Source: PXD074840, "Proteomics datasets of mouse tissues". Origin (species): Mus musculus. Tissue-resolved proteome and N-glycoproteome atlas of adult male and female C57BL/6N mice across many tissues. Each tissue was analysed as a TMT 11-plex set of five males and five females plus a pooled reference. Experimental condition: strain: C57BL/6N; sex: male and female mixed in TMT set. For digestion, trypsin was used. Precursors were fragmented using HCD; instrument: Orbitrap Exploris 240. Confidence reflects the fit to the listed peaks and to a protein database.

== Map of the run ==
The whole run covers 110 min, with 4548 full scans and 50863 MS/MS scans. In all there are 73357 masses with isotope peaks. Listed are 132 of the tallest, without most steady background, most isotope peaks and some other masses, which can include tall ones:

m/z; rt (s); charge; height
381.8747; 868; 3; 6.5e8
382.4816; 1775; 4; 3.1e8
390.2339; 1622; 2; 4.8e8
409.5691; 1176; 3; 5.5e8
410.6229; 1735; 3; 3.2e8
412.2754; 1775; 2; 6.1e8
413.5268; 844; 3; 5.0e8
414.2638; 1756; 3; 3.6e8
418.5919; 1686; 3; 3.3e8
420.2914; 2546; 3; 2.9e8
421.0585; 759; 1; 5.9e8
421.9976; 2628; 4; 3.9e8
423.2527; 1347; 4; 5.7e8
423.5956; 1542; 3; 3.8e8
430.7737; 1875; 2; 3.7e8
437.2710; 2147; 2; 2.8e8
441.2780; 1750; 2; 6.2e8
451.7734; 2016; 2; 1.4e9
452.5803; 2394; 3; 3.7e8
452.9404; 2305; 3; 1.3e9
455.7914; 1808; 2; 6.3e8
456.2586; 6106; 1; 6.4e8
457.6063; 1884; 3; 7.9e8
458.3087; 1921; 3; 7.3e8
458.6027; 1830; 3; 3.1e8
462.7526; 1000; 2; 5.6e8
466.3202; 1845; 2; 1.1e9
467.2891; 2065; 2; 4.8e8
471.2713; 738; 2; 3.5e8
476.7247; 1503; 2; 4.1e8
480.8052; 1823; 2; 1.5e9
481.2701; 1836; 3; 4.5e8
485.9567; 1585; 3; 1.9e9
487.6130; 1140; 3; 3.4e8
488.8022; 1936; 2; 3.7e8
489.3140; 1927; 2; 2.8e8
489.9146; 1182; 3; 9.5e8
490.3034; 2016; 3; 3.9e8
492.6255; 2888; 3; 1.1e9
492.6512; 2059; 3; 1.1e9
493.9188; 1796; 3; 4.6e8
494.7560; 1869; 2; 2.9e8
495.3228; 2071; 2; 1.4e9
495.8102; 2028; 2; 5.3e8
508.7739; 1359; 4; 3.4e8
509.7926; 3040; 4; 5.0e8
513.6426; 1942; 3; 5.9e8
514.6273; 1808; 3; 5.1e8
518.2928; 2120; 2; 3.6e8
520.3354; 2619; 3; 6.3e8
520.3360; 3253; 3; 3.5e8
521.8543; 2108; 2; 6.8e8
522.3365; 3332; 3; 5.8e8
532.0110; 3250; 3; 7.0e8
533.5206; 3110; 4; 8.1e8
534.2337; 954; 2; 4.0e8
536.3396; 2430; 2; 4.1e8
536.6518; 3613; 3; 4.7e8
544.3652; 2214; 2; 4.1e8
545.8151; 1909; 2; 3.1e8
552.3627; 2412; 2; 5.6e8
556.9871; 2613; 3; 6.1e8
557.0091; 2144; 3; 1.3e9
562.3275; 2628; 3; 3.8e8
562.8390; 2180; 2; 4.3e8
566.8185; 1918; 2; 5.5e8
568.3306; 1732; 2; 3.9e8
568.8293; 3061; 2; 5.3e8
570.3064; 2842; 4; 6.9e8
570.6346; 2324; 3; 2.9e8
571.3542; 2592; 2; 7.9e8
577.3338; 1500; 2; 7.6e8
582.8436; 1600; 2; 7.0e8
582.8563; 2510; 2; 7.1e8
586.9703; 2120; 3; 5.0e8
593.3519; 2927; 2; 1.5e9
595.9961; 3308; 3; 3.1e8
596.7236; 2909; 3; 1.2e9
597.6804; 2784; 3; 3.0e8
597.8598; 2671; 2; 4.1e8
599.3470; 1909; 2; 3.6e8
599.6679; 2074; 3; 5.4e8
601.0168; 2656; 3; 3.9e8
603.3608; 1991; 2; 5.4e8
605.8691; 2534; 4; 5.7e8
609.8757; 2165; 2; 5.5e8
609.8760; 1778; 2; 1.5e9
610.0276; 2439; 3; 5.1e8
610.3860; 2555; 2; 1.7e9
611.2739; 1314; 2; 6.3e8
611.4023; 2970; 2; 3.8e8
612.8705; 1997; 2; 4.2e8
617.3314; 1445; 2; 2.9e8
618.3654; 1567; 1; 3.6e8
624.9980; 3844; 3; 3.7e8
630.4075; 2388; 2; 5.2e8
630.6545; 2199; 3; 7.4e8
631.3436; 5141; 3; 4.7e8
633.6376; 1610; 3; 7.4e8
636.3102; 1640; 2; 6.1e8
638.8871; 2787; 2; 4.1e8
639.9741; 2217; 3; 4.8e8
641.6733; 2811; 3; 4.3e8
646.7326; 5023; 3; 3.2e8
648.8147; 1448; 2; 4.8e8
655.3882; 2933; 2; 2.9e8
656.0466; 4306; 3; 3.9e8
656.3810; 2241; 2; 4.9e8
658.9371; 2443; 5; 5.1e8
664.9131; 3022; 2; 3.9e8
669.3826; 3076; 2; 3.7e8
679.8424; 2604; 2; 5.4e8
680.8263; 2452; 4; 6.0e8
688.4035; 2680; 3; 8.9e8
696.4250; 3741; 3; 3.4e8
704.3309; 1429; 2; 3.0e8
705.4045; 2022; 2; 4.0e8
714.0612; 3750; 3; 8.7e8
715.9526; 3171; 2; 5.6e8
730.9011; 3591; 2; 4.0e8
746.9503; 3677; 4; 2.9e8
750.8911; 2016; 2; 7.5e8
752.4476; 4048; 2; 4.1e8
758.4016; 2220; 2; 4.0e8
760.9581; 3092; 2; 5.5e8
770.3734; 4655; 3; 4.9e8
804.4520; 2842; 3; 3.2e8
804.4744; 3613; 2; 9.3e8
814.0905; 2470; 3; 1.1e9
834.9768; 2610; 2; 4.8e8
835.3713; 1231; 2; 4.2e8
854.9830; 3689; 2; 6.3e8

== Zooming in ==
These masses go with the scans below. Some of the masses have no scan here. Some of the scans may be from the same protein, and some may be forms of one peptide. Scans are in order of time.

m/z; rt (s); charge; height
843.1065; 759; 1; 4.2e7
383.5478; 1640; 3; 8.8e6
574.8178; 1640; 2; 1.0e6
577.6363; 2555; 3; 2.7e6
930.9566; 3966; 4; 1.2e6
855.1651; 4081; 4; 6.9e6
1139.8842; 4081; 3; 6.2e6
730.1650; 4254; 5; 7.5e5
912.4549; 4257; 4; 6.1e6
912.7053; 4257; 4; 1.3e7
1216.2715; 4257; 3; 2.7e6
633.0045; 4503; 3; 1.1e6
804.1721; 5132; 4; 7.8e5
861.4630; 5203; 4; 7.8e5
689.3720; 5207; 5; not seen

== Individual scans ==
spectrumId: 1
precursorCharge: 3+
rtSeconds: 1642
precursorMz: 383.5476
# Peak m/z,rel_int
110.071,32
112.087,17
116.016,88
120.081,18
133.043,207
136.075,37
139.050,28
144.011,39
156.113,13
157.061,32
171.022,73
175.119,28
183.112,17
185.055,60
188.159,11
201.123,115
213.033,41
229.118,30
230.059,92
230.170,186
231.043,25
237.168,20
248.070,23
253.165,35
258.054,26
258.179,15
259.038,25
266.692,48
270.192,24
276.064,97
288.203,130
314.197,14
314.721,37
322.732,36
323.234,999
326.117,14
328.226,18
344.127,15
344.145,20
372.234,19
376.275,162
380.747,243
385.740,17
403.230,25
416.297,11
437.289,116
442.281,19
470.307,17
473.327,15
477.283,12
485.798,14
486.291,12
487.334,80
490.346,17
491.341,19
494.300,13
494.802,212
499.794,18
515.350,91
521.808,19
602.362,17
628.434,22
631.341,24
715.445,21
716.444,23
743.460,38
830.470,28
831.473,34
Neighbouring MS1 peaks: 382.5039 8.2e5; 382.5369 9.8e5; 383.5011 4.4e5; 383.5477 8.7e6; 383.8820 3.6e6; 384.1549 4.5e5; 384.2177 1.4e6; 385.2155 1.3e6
Annotated peaks: 323.234 y3++ | 380.747 y4++ | 494.802 y6++ | 133.043 a1 | 230.170 intact tag | 376.275 y1 | 437.289 y5++ | 201.123 internal-DI-CO | 276.064 b2 | 515.350 y2-NH3 | 266.692 y2++ | 743.460 y4-NH3 | 314.721 y3-NH3++ | 229.118 internal-DI | 258.054 b2-H2O | 270.192 internal-IR | 248.070 a2 | 628.434 y3-NH3 | 344.145 internal-DID | 372.234 y4-NH3++ | 112.087 R-NH3 immonium | 258.179 y2-NH3++ | 485.798 y6-H2O++ | 486.291 y6-NH3++
Best hit: C[Carbamidomethyl]DIDIRK[TMT6plex] [99%]

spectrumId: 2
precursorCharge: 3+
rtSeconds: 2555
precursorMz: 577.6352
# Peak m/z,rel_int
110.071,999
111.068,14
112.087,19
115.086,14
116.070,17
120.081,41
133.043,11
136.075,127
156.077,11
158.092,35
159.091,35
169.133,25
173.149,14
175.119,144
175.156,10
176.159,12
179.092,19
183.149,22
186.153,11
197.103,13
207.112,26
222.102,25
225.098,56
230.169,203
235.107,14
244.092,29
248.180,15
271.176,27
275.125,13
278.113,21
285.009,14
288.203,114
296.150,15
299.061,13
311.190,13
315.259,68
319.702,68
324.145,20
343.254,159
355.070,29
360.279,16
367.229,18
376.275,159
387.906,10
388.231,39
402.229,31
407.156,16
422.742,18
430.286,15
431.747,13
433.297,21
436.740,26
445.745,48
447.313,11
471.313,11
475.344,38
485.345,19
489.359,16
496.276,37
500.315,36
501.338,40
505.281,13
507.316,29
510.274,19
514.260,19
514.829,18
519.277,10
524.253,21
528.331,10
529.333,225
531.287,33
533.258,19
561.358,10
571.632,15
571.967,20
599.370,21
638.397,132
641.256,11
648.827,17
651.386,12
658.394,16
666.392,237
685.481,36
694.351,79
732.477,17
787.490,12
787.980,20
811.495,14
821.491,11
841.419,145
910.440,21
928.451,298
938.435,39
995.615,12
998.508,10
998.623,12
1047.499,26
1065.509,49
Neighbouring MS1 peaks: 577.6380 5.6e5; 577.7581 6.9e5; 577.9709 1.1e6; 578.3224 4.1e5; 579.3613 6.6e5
Annotated peaks: 110.071 H immonium | 928.451 y7 | 666.392 b3 | 529.333 b2 | 230.169 intact tag | 343.254 b1 | 841.419 y6 | 175.119 y1 | 638.397 a3 | 136.075 Y immonium | 288.203 y2 | 694.351 y5 | 315.259 a1 | 225.098 internal-HS | 1065.509 y8 | 445.745 b5++ | 120.081 F immonium | 501.338 a2 | 158.092 y1-NH3 | 159.091 W immonium | 531.287 y4 | 402.229 b4++ | 244.092 internal-NE | 271.176 y2-NH3 | 436.740 b5-H2O++ | 1047.499 y8-H2O | 207.112 internal-SF-CO | 524.253 y8-H2O++ | 278.113 internal-YN | 910.440 y7-H2O | 324.145 internal-WH | 571.967 prec-NH3+++ | 533.258 y8++ | 510.274 b6-H2O++ | 514.260 y4-NH3 | 112.087 R-NH3 immonium | 648.827 b8-H2O++ | 407.156 internal-YNE | 571.632 prec-H2O+++ | 296.150 internal-WH-CO | 235.107 internal-SF | 275.125 internal-HH | 197.103 internal-HS-CO | 519.277 b6++
Best hit: [TMT6plex]-IWHHSFYNELR [99%]

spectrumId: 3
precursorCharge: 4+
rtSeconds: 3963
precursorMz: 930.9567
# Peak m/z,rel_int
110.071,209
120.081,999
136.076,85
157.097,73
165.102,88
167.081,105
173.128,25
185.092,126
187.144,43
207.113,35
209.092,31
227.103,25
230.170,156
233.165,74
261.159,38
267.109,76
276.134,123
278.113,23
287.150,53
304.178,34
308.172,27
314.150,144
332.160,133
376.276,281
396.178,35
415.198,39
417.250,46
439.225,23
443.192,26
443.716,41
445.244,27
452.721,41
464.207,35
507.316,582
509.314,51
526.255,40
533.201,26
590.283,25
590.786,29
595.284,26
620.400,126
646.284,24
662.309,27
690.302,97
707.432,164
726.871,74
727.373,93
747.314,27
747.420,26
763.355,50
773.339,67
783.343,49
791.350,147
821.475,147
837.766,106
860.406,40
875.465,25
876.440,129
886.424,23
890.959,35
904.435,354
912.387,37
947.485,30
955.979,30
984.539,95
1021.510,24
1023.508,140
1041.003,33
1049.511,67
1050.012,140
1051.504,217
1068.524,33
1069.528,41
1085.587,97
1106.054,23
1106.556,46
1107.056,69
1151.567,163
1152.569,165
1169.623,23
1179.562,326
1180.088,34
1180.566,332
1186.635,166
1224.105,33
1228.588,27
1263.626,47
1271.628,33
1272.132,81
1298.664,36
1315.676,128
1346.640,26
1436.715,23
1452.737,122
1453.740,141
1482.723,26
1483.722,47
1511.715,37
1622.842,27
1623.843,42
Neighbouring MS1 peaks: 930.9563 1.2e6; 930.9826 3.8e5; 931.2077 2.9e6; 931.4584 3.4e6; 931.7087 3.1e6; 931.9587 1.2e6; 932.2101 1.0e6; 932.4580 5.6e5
Annotated peaks: 120.081 F immonium | 507.316 y2 | 904.435 b7 | 1180.566 b9 isotope | 1179.562 b9 | 376.276 y1 | 1051.504 b8 | 110.071 H immonium | 1186.635 y8 | 1152.569 a9 isotope | 707.432 y4 | 1151.567 a9 | 230.170 intact tag | 791.350 b6 | 821.475 y5 | 314.150 internal-PSF-H2O | 1453.740 y10 isotope | 1050.012 y17++ isotope | 1023.508 a8 | 332.160 internal-PSF | 876.440 a7 | 1315.676 y9 | 185.092 internal-PS | 620.400 y3 | 276.134 internal-FQ | 1452.737 y10 | 167.081 internal-PS-H2O | 1085.587 y7 | 690.302 b5 | 984.539 y6 | 727.373 y10++ isotope | 136.076 Y immonium | 1272.132 y21++ isotope | 267.109 internal-HE | 726.871 y10++ | 233.165 internal-LF-CO | 157.097 internal-PS-CO | 1107.056 y18++ 2nd isotope | 773.339 b6-H2O | 1049.511 y17++ | 287.150 b2-NH3 | 763.355 a6 | 1106.556 y18++ isotope | 1623.843 y12 isotope | 452.721 b7++ | 443.716 b7-H2O++ | 526.255 b8++ | 261.159 internal-LF | 890.959 y14++ | 396.178 b6++ | 464.207 b3 | 304.178 b2 | 1271.628 y21++ | 209.092 internal-PE-H2O | 590.786 b9++ isotope | 445.244 internal-PSFI | 662.309 a5 | 1622.842 y12 | 308.172 internal-GIH | 227.103 internal-PE | 590.283 b9++ | 278.113 internal-YN | 1106.054 y18++ | 886.424 b7-H2O
Best hit: FRC[Carbamidomethyl]PETLFQPSFIGMESAGIHETTYNSIMK[TMT6plex] [99%]

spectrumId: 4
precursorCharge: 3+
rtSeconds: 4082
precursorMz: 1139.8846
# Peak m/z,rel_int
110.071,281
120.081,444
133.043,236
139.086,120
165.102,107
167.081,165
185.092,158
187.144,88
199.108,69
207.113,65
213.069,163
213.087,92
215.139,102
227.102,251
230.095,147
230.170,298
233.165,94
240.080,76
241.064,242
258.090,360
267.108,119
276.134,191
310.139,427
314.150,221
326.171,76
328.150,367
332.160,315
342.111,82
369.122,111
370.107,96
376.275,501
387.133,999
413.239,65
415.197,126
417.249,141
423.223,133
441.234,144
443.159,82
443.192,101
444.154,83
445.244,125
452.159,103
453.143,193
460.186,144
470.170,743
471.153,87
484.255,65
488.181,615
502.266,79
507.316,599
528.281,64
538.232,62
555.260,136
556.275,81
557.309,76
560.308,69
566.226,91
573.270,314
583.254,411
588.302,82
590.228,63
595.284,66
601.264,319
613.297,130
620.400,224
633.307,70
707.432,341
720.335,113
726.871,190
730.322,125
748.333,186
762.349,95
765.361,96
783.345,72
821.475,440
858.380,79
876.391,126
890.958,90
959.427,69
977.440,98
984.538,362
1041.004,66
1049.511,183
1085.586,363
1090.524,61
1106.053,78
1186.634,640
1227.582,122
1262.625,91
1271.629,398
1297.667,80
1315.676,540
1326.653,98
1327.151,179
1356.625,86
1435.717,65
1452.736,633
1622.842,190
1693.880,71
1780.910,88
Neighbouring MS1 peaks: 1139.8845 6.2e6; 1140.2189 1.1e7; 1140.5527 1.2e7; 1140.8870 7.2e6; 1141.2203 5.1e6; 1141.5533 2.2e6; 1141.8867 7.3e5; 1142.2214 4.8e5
Compared with scan 3, the neutral mass is about 303.17 Da lighter. The peaks in common include scan 3's y9, y10, y10++, y12, y14++, y17++, y18++ and y21++. Shifted by that mass: that scan's b5 to 387.133 (b3 here), b6 to 488.181 (b4 here), b7 to 601.264 (b5 here), b8 to 748.333 (b6 here), b9 to 876.391 (b7 here).
Annotated peaks: 387.133 b3 | 470.170 b4-H2O | 1186.634 y8 | 1452.736 y10 | 488.181 b4 | 507.316 y2 | 1315.676 y9 | 376.275 y1 | 120.081 F immonium | 821.475 y5 | 310.139 internal-PET-H2O | 583.254 b5-H2O | 1271.629 y21++ | 328.150 internal-PET | 1085.586 y7 | 984.538 y6 | 258.090 b2 | 707.432 y4 | 601.264 b5 | 332.160 internal-PSF | 573.270 a5 | 230.170 intact tag | 110.071 H immonium | 227.102 internal-PE | 133.043 a1 | 620.400 y3 | 314.150 internal-PSF-H2O | 276.134 internal-FQ | 726.871 y10++ | 1622.842 y12 | 748.333 b6 | 1049.511 y17++ | 1327.151 y22-NH3++ | 167.081 internal-PS-H2O | 185.092 internal-PS | 230.095 a2 | 441.234 internal-PETL | 460.186 a4 | 876.391 b7 | 730.322 b6-H2O | 445.244 internal-PSFI | 267.108 internal-HE | 720.335 a6 | 369.122 b3-H2O | 215.139 internal-TL | 1326.653 y22-H2O++ | 1262.625 y21-H2O++ | 890.958 y14++ | 1780.910 y14 | 187.144 internal-TL-CO | 588.302 internal-PETLF | 1297.667 y9-H2O | 502.266 internal-PSFIG | 858.380 b7-H2O | 1106.053 y18++ | 240.080 b2-H2O | 1693.880 y13 | 633.307 internal-PSFIGM | 199.108 internal-PE-CO | 1041.004 y17-NH3++ | 1435.717 y10-NH3 | 484.255 y6-NH3++
Best hit: C[Carbamidomethyl]PETLFQPSFIGMESAGIHETTYNSIMK[TMT6plex] [99%]

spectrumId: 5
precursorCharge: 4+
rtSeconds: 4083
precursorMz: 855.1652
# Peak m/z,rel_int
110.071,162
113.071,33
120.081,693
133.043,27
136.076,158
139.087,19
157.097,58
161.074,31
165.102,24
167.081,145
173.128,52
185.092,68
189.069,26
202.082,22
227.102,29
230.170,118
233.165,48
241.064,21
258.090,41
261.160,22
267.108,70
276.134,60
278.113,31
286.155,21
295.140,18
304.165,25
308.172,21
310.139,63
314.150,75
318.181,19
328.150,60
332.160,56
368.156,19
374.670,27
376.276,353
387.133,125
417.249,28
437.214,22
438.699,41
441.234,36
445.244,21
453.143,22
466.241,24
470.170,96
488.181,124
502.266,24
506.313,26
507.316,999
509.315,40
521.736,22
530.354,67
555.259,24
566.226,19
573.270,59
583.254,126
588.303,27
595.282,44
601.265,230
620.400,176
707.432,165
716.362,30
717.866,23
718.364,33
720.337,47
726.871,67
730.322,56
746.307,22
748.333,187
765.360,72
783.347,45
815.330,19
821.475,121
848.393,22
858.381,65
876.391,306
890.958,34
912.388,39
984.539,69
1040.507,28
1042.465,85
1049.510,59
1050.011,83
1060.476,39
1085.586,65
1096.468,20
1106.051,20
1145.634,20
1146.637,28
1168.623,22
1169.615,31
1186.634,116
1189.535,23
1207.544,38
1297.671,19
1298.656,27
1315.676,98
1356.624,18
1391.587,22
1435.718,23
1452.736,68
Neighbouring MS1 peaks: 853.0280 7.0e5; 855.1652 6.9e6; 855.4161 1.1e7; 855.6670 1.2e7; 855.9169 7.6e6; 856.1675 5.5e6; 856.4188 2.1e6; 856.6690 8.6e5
The same neutral mass as scan 4, at another charge and at about the same time. Shared peaks include scan 4's y7, y8, y9, y10, y10++, y14++, y17++ and y18++.
Annotated peaks: 507.316 y2 | 120.081 F immonium | 376.276 y1 | 876.391 b7 | 601.265 b5 | 748.333 b6 | 620.400 y3 | 707.432 y4 | 110.071 H immonium | 136.076 Y immonium | 167.081 internal-PS-H2O | 583.254 b5-H2O | 387.133 b3 | 488.181 b4 | 821.475 y5 | 230.170 intact tag | 1186.634 y8 | 1315.676 y9 | 470.170 b4-H2O | 1042.465 b9-H2O | 1050.011 y17++ isotope | 314.150 internal-PSF-H2O | 267.108 internal-HE | 984.539 y6 | 185.092 internal-PS | 1452.736 y10 | 726.871 y10++ | 1085.586 y7 | 858.381 b7-H2O | 310.139 internal-PET-H2O | 328.150 internal-PET | 276.134 internal-FQ | 573.270 a5 | 1049.510 y17++ | 157.097 internal-PS-CO | 332.160 internal-PSF | 730.322 b6-H2O | 233.165 internal-LF-CO | 720.337 a6 | 258.090 b2 | 1060.476 b9 | 1207.544 b10 | 441.234 internal-PETL | 890.958 y14++ | 718.364 y10-NH3++ | 1169.615 y8-NH3 | 161.074 internal-GM-CO | 278.113 internal-YN | 716.362 internal-PETLFQ | 227.102 internal-PE | 1040.507 y17-H2O++ | 1298.656 y9-NH3 | 133.043 a1 | 588.303 internal-PETLF | 189.069 internal-GM | 502.266 internal-PSFIG | 717.866 y10-H2O++ | 1435.718 y10-NH3 | 1189.535 b10-H2O | 437.214 internal-GIHE | 261.160 internal-LF | 1168.623 y8-H2O | 202.082 internal-NS | 848.393 a7 | 308.172 internal-GIH | 445.244 internal-PSFI | 1106.051 y18++ | 368.156 internal-HET | 318.181 internal-FIG | 1297.671 y9-H2O
Best hit: C[Carbamidomethyl]PETLFQPSFIGMESAGIHETTYNSIMK[TMT6plex] [99%]

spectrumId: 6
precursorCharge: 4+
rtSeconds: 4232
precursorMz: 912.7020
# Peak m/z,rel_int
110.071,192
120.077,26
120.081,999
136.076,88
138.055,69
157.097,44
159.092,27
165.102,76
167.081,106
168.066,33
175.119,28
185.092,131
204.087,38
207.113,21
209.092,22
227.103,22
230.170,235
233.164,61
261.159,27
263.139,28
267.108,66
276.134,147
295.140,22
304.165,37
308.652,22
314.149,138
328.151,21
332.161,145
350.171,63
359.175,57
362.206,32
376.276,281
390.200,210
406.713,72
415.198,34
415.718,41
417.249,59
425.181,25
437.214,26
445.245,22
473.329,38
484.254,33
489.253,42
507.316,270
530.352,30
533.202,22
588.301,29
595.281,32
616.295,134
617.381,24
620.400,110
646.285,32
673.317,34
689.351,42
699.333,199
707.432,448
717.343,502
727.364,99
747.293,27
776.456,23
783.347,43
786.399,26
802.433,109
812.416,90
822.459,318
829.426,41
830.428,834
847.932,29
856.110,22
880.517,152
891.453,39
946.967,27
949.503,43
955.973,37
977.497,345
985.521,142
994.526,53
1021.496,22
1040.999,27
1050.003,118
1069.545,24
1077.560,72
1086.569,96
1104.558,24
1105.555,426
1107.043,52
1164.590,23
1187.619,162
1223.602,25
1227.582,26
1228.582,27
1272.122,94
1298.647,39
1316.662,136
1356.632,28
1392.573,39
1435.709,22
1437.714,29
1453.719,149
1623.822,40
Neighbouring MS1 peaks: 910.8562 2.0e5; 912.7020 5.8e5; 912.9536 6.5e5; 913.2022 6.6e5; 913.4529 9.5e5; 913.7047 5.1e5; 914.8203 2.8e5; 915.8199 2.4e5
Compared with scan 4, the neutral mass is about 230.15 Da heavier. Recurring here: that scan's y1, y2, y3 and y4.
Annotated peaks: 120.081 F immonium | 830.428 b5 | 717.343 b4 | 707.432 y4 | 1105.555 b7 | 977.497 b6 | 822.459 y5 | 376.276 y1 | 507.316 y2 | 230.170 intact tag | 390.200 b1 | 699.333 b4-H2O | 110.071 H immonium | 1187.619 y8 | 1453.719 y10 | 276.134 internal-FQ | 332.161 internal-PSF | 985.521 y6 | 314.149 internal-PSF-H2O | 1316.662 y9 | 616.295 b3 | 185.092 internal-PS | 1050.003 y17++ | 620.400 y3 | 802.433 a5 | 167.081 internal-PS-H2O | 727.364 y10++ | 1086.569 y7 | 1272.122 y21++ | 812.416 y12++ | 136.076 Y immonium | 1077.560 a7 | 267.108 internal-HE | 233.164 internal-LF-CO | 157.097 internal-PS-CO | 949.503 a6 | 689.351 a4 | 1623.822 y12 | 1298.647 y9-H2O | 891.453 y14++ | 955.973 y15++ | 484.254 y6-H2O++ | 362.206 a1 | 847.932 y13++ | 588.301 a3 | 261.159 internal-LF | 1040.999 y17-H2O++ | 946.967 y15-H2O++ | 437.214 internal-GIHE | 1223.602 y20++ | 1069.545 y7-NH3 | 1021.496 y16++ | 209.092 internal-PE-H2O | 445.245 internal-PSFI | 227.103 internal-PE | 1435.709 y10-H2O | 328.151 internal-PET
Best hit: [TMT6plex]-C[Carbamidomethyl]PETLFQPSFIGMESAGIHETTYN[Deamidated]SIMK[TMT6plex] [99%]

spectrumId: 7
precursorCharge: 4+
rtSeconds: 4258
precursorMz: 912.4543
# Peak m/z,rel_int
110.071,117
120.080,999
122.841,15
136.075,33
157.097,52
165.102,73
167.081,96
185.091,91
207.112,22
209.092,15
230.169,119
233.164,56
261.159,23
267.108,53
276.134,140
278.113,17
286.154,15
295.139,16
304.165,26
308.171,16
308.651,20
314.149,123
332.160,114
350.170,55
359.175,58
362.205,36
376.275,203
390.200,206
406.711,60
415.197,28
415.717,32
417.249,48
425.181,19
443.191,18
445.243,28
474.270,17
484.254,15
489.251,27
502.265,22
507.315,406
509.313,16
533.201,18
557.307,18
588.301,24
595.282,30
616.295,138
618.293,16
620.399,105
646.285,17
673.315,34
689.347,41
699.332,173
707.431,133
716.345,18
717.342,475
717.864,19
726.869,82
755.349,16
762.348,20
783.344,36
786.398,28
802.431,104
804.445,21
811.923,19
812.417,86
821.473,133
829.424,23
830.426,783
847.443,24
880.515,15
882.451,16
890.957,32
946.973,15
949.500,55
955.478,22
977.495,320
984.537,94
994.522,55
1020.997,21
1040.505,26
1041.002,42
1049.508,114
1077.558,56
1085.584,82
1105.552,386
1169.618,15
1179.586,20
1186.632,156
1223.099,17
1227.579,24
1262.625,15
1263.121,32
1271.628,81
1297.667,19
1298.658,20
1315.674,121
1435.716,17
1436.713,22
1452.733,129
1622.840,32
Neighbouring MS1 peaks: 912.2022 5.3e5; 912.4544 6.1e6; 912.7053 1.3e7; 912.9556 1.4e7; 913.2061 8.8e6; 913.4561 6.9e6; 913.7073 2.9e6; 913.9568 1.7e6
Compared with scan 4, this peptide measures about 229.16 Da heavier. Recurring here: scan 4's y8, y9, y10, y10++, y12, y14++, y17++ and y21++. Moved by the same mass: scan 4's b3 to 616.295, b4 to 717.342, b5 to 830.426, b6 to 977.495, b7 to 1105.552.
Annotated peaks: 120.080 F immonium | 830.426 b5 | 717.342 b4 | 507.315 y2 | 1105.552 b7 | 977.495 b6 | 390.200 b1 | 376.275 y1 | 699.332 b4-H2O | 1186.632 y8 | 276.134 internal-FQ | 616.295 b3 | 707.431 y4 | 821.473 y5 | 1452.733 y10 | 314.149 internal-PSF-H2O | 1315.674 y9 | 230.169 intact tag | 110.071 H immonium | 332.160 internal-PSF | 1049.508 y17++ | 620.399 y3 | 802.431 a5 | 167.081 internal-PS-H2O | 984.537 y6 | 185.091 internal-PS | 812.417 b5-H2O | 726.869 y10++ | 1085.584 y7 | 1271.628 y21++ | 233.164 internal-LF-CO | 1077.558 a7 | 949.500 a6 | 267.108 internal-HE | 157.097 internal-PS-CO | 1041.002 y17-NH3++ | 689.347 a4 | 362.205 a1 | 136.075 Y immonium | 1263.121 y21-NH3++ | 1622.840 y12 | 890.957 y14++ | 445.243 internal-PSFI | 1040.505 y17-H2O++ | 588.301 a3 | 847.443 y13++ | 261.159 internal-LF | 502.265 internal-PSFIG | 955.478 y15++ | 1436.713 b10 | 1020.997 y16++ | 804.445 y5-NH3 | 1298.658 y9-NH3 | 1179.586 y19++ | 717.864 y10-H2O++ | 1297.667 y9-H2O | 811.923 y12++ | 278.113 internal-YN | 1223.099 y20++ | 1435.716 y10-NH3 | 882.451 y14-NH3++ | 308.171 internal-GIH | 484.254 y6-NH3++ | 1262.625 y21-H2O++ | 946.973 y15-NH3++
Best hit: [TMT6plex]-C[Carbamidomethyl]PETLFQPSFIGMESAGIHETTYNSIMK[TMT6plex] [99%]

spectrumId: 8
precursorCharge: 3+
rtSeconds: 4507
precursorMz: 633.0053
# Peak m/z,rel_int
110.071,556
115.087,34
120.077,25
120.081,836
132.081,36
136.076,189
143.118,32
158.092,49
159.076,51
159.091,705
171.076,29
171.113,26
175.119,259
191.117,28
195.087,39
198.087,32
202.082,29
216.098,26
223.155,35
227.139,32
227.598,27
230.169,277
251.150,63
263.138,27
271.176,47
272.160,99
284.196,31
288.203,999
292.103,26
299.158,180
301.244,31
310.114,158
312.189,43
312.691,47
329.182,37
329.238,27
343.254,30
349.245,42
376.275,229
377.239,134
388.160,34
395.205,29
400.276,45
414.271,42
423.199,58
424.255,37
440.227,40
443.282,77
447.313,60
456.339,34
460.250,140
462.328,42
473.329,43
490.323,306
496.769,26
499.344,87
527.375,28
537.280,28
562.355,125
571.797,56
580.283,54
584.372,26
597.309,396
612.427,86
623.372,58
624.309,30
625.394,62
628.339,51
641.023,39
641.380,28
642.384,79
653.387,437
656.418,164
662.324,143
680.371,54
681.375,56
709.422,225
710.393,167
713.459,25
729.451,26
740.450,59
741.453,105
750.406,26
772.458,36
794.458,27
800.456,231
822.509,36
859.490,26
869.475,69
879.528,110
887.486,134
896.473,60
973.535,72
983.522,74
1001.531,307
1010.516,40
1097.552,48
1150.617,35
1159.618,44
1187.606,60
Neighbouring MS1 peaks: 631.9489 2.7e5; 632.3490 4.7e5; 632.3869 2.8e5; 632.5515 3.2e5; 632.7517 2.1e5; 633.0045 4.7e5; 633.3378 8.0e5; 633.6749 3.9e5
Annotated peaks: 288.203 y2 | 120.081 F immonium | 159.091 W immonium | 110.071 H immonium | 653.387 b3 | 597.309 y5 | 1001.531 b6 | 490.323 b2 | 230.169 intact tag | 175.119 y1 | 800.456 b4 | 136.076 Y immonium | 299.158 y5++ | 710.393 y6 | 310.114 internal-HGD | 460.250 y4 | 887.486 b5 | 377.239 b1 | 983.522 b6-H2O | 973.535 a6 | 869.475 b5-H2O | 251.150 internal-LH | 625.394 a3 | 1187.606 b7 | 896.473 y7 | 423.199 internal-LHGD | 580.283 y5-NH3 | 158.092 y1-NH3 | 1097.552 y9 | 271.176 y2-NH3 | 1159.618 a7 | 349.245 a1 | 462.328 a2 | 1010.516 y8 | 440.227 y7-NH3++ | 195.087 internal-HG | 772.458 a4 | 223.155 internal-LH-CO | 388.160 internal-SNW | 202.082 internal-SN | 859.490 a5
Best hit: [TMT6plex]-FLYFSNWLHGDIR [99%]

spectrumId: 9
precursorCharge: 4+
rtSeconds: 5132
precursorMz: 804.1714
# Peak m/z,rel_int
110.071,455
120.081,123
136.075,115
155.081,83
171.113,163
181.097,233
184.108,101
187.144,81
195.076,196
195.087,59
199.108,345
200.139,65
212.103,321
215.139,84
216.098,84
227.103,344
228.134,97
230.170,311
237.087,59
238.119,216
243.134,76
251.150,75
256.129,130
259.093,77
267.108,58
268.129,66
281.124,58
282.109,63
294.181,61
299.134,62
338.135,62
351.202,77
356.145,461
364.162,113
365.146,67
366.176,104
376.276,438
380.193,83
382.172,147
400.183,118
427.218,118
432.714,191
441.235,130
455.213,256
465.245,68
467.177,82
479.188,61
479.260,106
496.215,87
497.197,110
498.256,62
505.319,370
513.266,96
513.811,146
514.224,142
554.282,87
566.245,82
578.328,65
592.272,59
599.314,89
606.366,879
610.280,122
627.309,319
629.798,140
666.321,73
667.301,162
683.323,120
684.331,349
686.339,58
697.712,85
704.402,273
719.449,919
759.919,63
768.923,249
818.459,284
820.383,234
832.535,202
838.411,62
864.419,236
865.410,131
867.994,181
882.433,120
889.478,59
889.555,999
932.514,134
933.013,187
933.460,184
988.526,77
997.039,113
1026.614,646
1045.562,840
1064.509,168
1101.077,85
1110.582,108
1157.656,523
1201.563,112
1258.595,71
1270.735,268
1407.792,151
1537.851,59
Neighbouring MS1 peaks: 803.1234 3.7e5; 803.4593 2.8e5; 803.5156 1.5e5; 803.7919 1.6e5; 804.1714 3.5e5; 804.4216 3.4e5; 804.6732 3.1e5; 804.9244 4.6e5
Annotated peaks: 889.555 y6 | 719.449 y4 | 606.366 y3 | 1045.562 y16++ | 1026.614 y7 | 1157.656 y8 | 356.145 internal-EPE | 110.071 H immonium | 376.276 y1 | 505.319 y2 | 684.331 b7 | 199.108 internal-PT | 227.103 internal-EP | 212.103 b2 | 627.309 b6 | 230.170 intact tag | 818.459 y12++ | 704.402 y10++ | 1270.735 y9 | 455.213 internal-PEEV | 768.923 y11++ | 864.419 b9-H2O | 181.097 internal-PT-H2O | 238.119 internal-GPT-H2O | 832.535 y5 | 195.076 b2-NH3 | 933.013 y14++ isotope | 867.994 y13++ | 171.113 internal-LG | 667.301 b7-NH3 | 1407.792 y10 | 382.172 b4-H2O | 513.811 y7++ | 514.224 b5 | 932.514 y14++ | 865.410 b9-NH3 | 256.129 internal-GPT | 441.235 internal-PTLE | 610.280 b6-NH3 | 882.433 b9 | 683.323 internal-PEEVVE | 400.183 b4 | 997.039 y15++ | 497.197 b5-NH3 | 479.260 internal-VEHL | 366.176 internal-VEH | 184.108 a2 | 228.134 internal-NL | 513.266 internal-PSTNL | 599.314 a6 | 496.215 b5-H2O | 554.282 internal-PEEVV | 1101.077 y17-H2O++ | 215.139 internal-TL | 216.098 internal-TN | 380.193 internal-EHL | 155.081 internal-GP | 187.144 internal-TL-CO | 988.526 y15-NH3++ | 259.093 internal-EE | 243.134 internal-LE | 251.150 internal-HL | 666.321 b7-H2O | 465.245 internal-VVEH | 200.139 internal-NL-CO | 282.109 b3-NH3 | 759.919 y11-H2O++ | 299.134 b3 | 338.135 internal-EPE-H2O | 195.087 internal-HG | 267.108 internal-EH | 281.124 b3-H2O
Best hit: NPSTNLGPTLEPEEVVEHLMHGILTEK[TMT6plex] [99%]

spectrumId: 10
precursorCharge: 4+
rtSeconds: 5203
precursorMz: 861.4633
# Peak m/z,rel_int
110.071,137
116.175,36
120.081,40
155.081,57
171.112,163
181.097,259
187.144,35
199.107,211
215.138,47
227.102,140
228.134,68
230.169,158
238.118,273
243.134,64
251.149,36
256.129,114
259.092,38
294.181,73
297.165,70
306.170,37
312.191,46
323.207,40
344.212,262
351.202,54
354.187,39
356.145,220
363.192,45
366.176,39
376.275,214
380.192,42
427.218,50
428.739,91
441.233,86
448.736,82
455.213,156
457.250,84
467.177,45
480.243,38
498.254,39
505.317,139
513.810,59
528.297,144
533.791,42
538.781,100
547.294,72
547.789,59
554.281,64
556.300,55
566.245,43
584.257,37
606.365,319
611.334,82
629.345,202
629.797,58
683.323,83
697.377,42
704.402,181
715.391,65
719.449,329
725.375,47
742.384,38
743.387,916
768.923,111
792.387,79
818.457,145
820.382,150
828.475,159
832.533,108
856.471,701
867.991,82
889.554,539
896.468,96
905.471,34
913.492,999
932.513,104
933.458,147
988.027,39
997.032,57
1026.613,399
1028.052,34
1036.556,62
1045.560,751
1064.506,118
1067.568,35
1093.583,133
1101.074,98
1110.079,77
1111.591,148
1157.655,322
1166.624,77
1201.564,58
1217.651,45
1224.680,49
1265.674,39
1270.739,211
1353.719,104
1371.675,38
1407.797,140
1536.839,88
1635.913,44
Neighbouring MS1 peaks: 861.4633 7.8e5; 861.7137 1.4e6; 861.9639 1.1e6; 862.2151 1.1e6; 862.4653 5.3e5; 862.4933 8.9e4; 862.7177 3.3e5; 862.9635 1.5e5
Compared with scan 9, this peptide measures about 229.17 Da heavier. Shared peaks include scan 9's y10, y10++, y11++, y12++, y13++, y14++, y15++ and y16++. Moved by the same mass: that scan's b3 to 528.297, b4 to 629.345, b5 to 743.387, b6 to 856.471, b7 to 913.492.
Annotated peaks: 913.492 b7 | 743.387 b5 | 1045.560 y16++ | 856.471 b6 | 889.554 y6 | 1026.613 y7 | 719.449 y4 | 1157.655 y8 | 606.365 y3 | 238.118 internal-GPT-H2O | 344.212 b1 | 181.097 internal-PT-H2O | 356.145 internal-EPE | 376.275 y1 | 199.107 internal-PT | 1270.739 y9 | 629.345 b4 | 704.402 y10++ | 171.112 internal-LG | 828.475 a6 | 230.169 intact tag | 455.213 internal-PEEV | 1111.591 b9 | 818.457 y12++ | 528.297 b3 | 227.102 internal-EP | 1407.797 y10 | 505.317 y2 | 110.071 H immonium | 1093.583 b9-H2O | 256.129 internal-GPT | 768.923 y11++ | 832.533 y5 | 932.513 y14++ | 1353.719 b11 | 1101.074 y17-H2O++ | 896.468 b7-NH3 | 1536.839 y11 | 441.233 internal-PTLE | 683.323 internal-PEEVVE | 611.334 b4-H2O | 867.991 y13++ | 1110.079 y17++ | 1166.624 y18++ | 294.181 internal-PTL-H2O | 228.134 internal-NL | 715.391 a5 | 554.281 internal-PEEVV | 243.134 internal-LE | 1036.556 y16-H2O++ | 513.810 y7++ | 997.032 y15++ | 155.081 internal-GP | 1224.680 b10 | 725.375 b5-H2O | 215.138 internal-TL | 312.191 internal-PTL | 1635.913 y12 | 697.377 y16+++ | 380.192 internal-EHL | 1265.674 y20++ | 988.027 y15-H2O++ | 366.176 internal-VEH | 259.092 internal-EE | 251.149 internal-HL | 187.144 internal-TL-CO
Best hit: [TMT6plex]-NPSTNLGPTLEPEEVVEHLMHGILTEK[TMT6plex] [99%]

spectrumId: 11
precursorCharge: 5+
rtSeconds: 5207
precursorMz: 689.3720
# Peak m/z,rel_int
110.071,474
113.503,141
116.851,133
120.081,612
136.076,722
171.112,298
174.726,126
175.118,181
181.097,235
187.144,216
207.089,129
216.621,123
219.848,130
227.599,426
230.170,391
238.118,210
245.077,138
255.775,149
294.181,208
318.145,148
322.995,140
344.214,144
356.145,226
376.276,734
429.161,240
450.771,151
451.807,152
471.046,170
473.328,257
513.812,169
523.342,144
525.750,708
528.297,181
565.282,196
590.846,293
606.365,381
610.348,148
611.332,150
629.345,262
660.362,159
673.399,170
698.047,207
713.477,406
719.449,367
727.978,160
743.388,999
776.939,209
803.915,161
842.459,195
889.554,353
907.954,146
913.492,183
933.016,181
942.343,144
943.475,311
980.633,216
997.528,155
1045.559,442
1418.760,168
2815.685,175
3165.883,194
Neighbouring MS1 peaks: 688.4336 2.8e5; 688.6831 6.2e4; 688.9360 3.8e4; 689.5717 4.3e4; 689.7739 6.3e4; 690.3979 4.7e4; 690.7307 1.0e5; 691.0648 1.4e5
Same neutral mass as scan 10, in a different charge state and at about the same time. Recurring here: scan 10's b5, b7, y1, y3, y4, y6, y7++ and y16++.
Annotated peaks: 743.388 b5 | 376.276 y1 | 110.071 H immonium | 1045.559 y16++ | 230.170 intact tag | 606.365 y3 | 719.449 y4 | 889.554 y6 | 629.345 b4 | 356.145 internal-EPE | 913.492 b7 | 528.297 b3 | 513.812 y7++ | 611.332 b4-H2O | 344.214 b1
Best hit: [TMT6plex]-NPSTNLGPTLEPEEVVEHLMHGILTEK[TMT6plex] [90%]

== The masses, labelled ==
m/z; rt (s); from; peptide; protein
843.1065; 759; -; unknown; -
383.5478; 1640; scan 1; C[Carbamidomethyl]DIDIRK[TMT6plex]; Acta2 (or a close relative)
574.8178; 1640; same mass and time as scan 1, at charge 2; C[Carbamidomethyl]DIDIRK[TMT6plex]; Acta2 (or a close relative)
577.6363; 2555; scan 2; [TMT6plex]-IWHHSFYNELR; Acta2 (or a close relative)
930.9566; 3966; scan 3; FRC[Carbamidomethyl]PETLFQPSFIGMESAGIHETTYNSIMK[TMT6plex]; Acta2 (or a close relative)
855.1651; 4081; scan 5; C[Carbamidomethyl]PETLFQPSFIGMESAGIHETTYNSIMK[TMT6plex]; Acta2 (or a close relative)
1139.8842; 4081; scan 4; C[Carbamidomethyl]PETLFQPSFIGMESAGIHETTYNSIMK[TMT6plex]; Acta2 (or a close relative)
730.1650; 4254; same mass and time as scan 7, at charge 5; [TMT6plex]-C[Carbamidomethyl]PETLFQPSFIGMESAGIHETTYNSIMK[TMT6plex]; Acta2 (or a close relative)
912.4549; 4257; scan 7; [TMT6plex]-C[Carbamidomethyl]PETLFQPSFIGMESAGIHETTYNSIMK[TMT6plex]; Acta2 (or a close relative)
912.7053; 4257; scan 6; [TMT6plex]-C[Carbamidomethyl]PETLFQPSFIGMESAGIHETTYN[Deamidated]SIMK[TMT6plex]; Acta2 (or a close relative)
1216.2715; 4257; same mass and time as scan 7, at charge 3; [TMT6plex]-C[Carbamidomethyl]PETLFQPSFIGMESAGIHETTYNSIMK[TMT6plex]; Acta2 (or a close relative)
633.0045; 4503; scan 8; [TMT6plex]-FLYFSNWLHGDIR; Selenbp1 (or a close relative)
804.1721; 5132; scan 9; NPSTNLGPTLEPEEVVEHLMHGILTEK[TMT6plex]; Hsd17b11
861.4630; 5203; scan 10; [TMT6plex]-NPSTNLGPTLEPEEVVEHLMHGILTEK[TMT6plex]; Hsd17b11
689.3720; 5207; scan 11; [TMT6plex]-NPSTNLGPTLEPEEVVEHLMHGILTEK[TMT6plex]; Hsd17b11

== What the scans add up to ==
- Scans 1, 2, 3, 4, 5, 6 and 7: 4 peptides of Actin, aortic smooth muscle (Acta2, P62737). These scans cover residues 87-97 and 257-293 of its 377 residues. Each could also come from a close relative.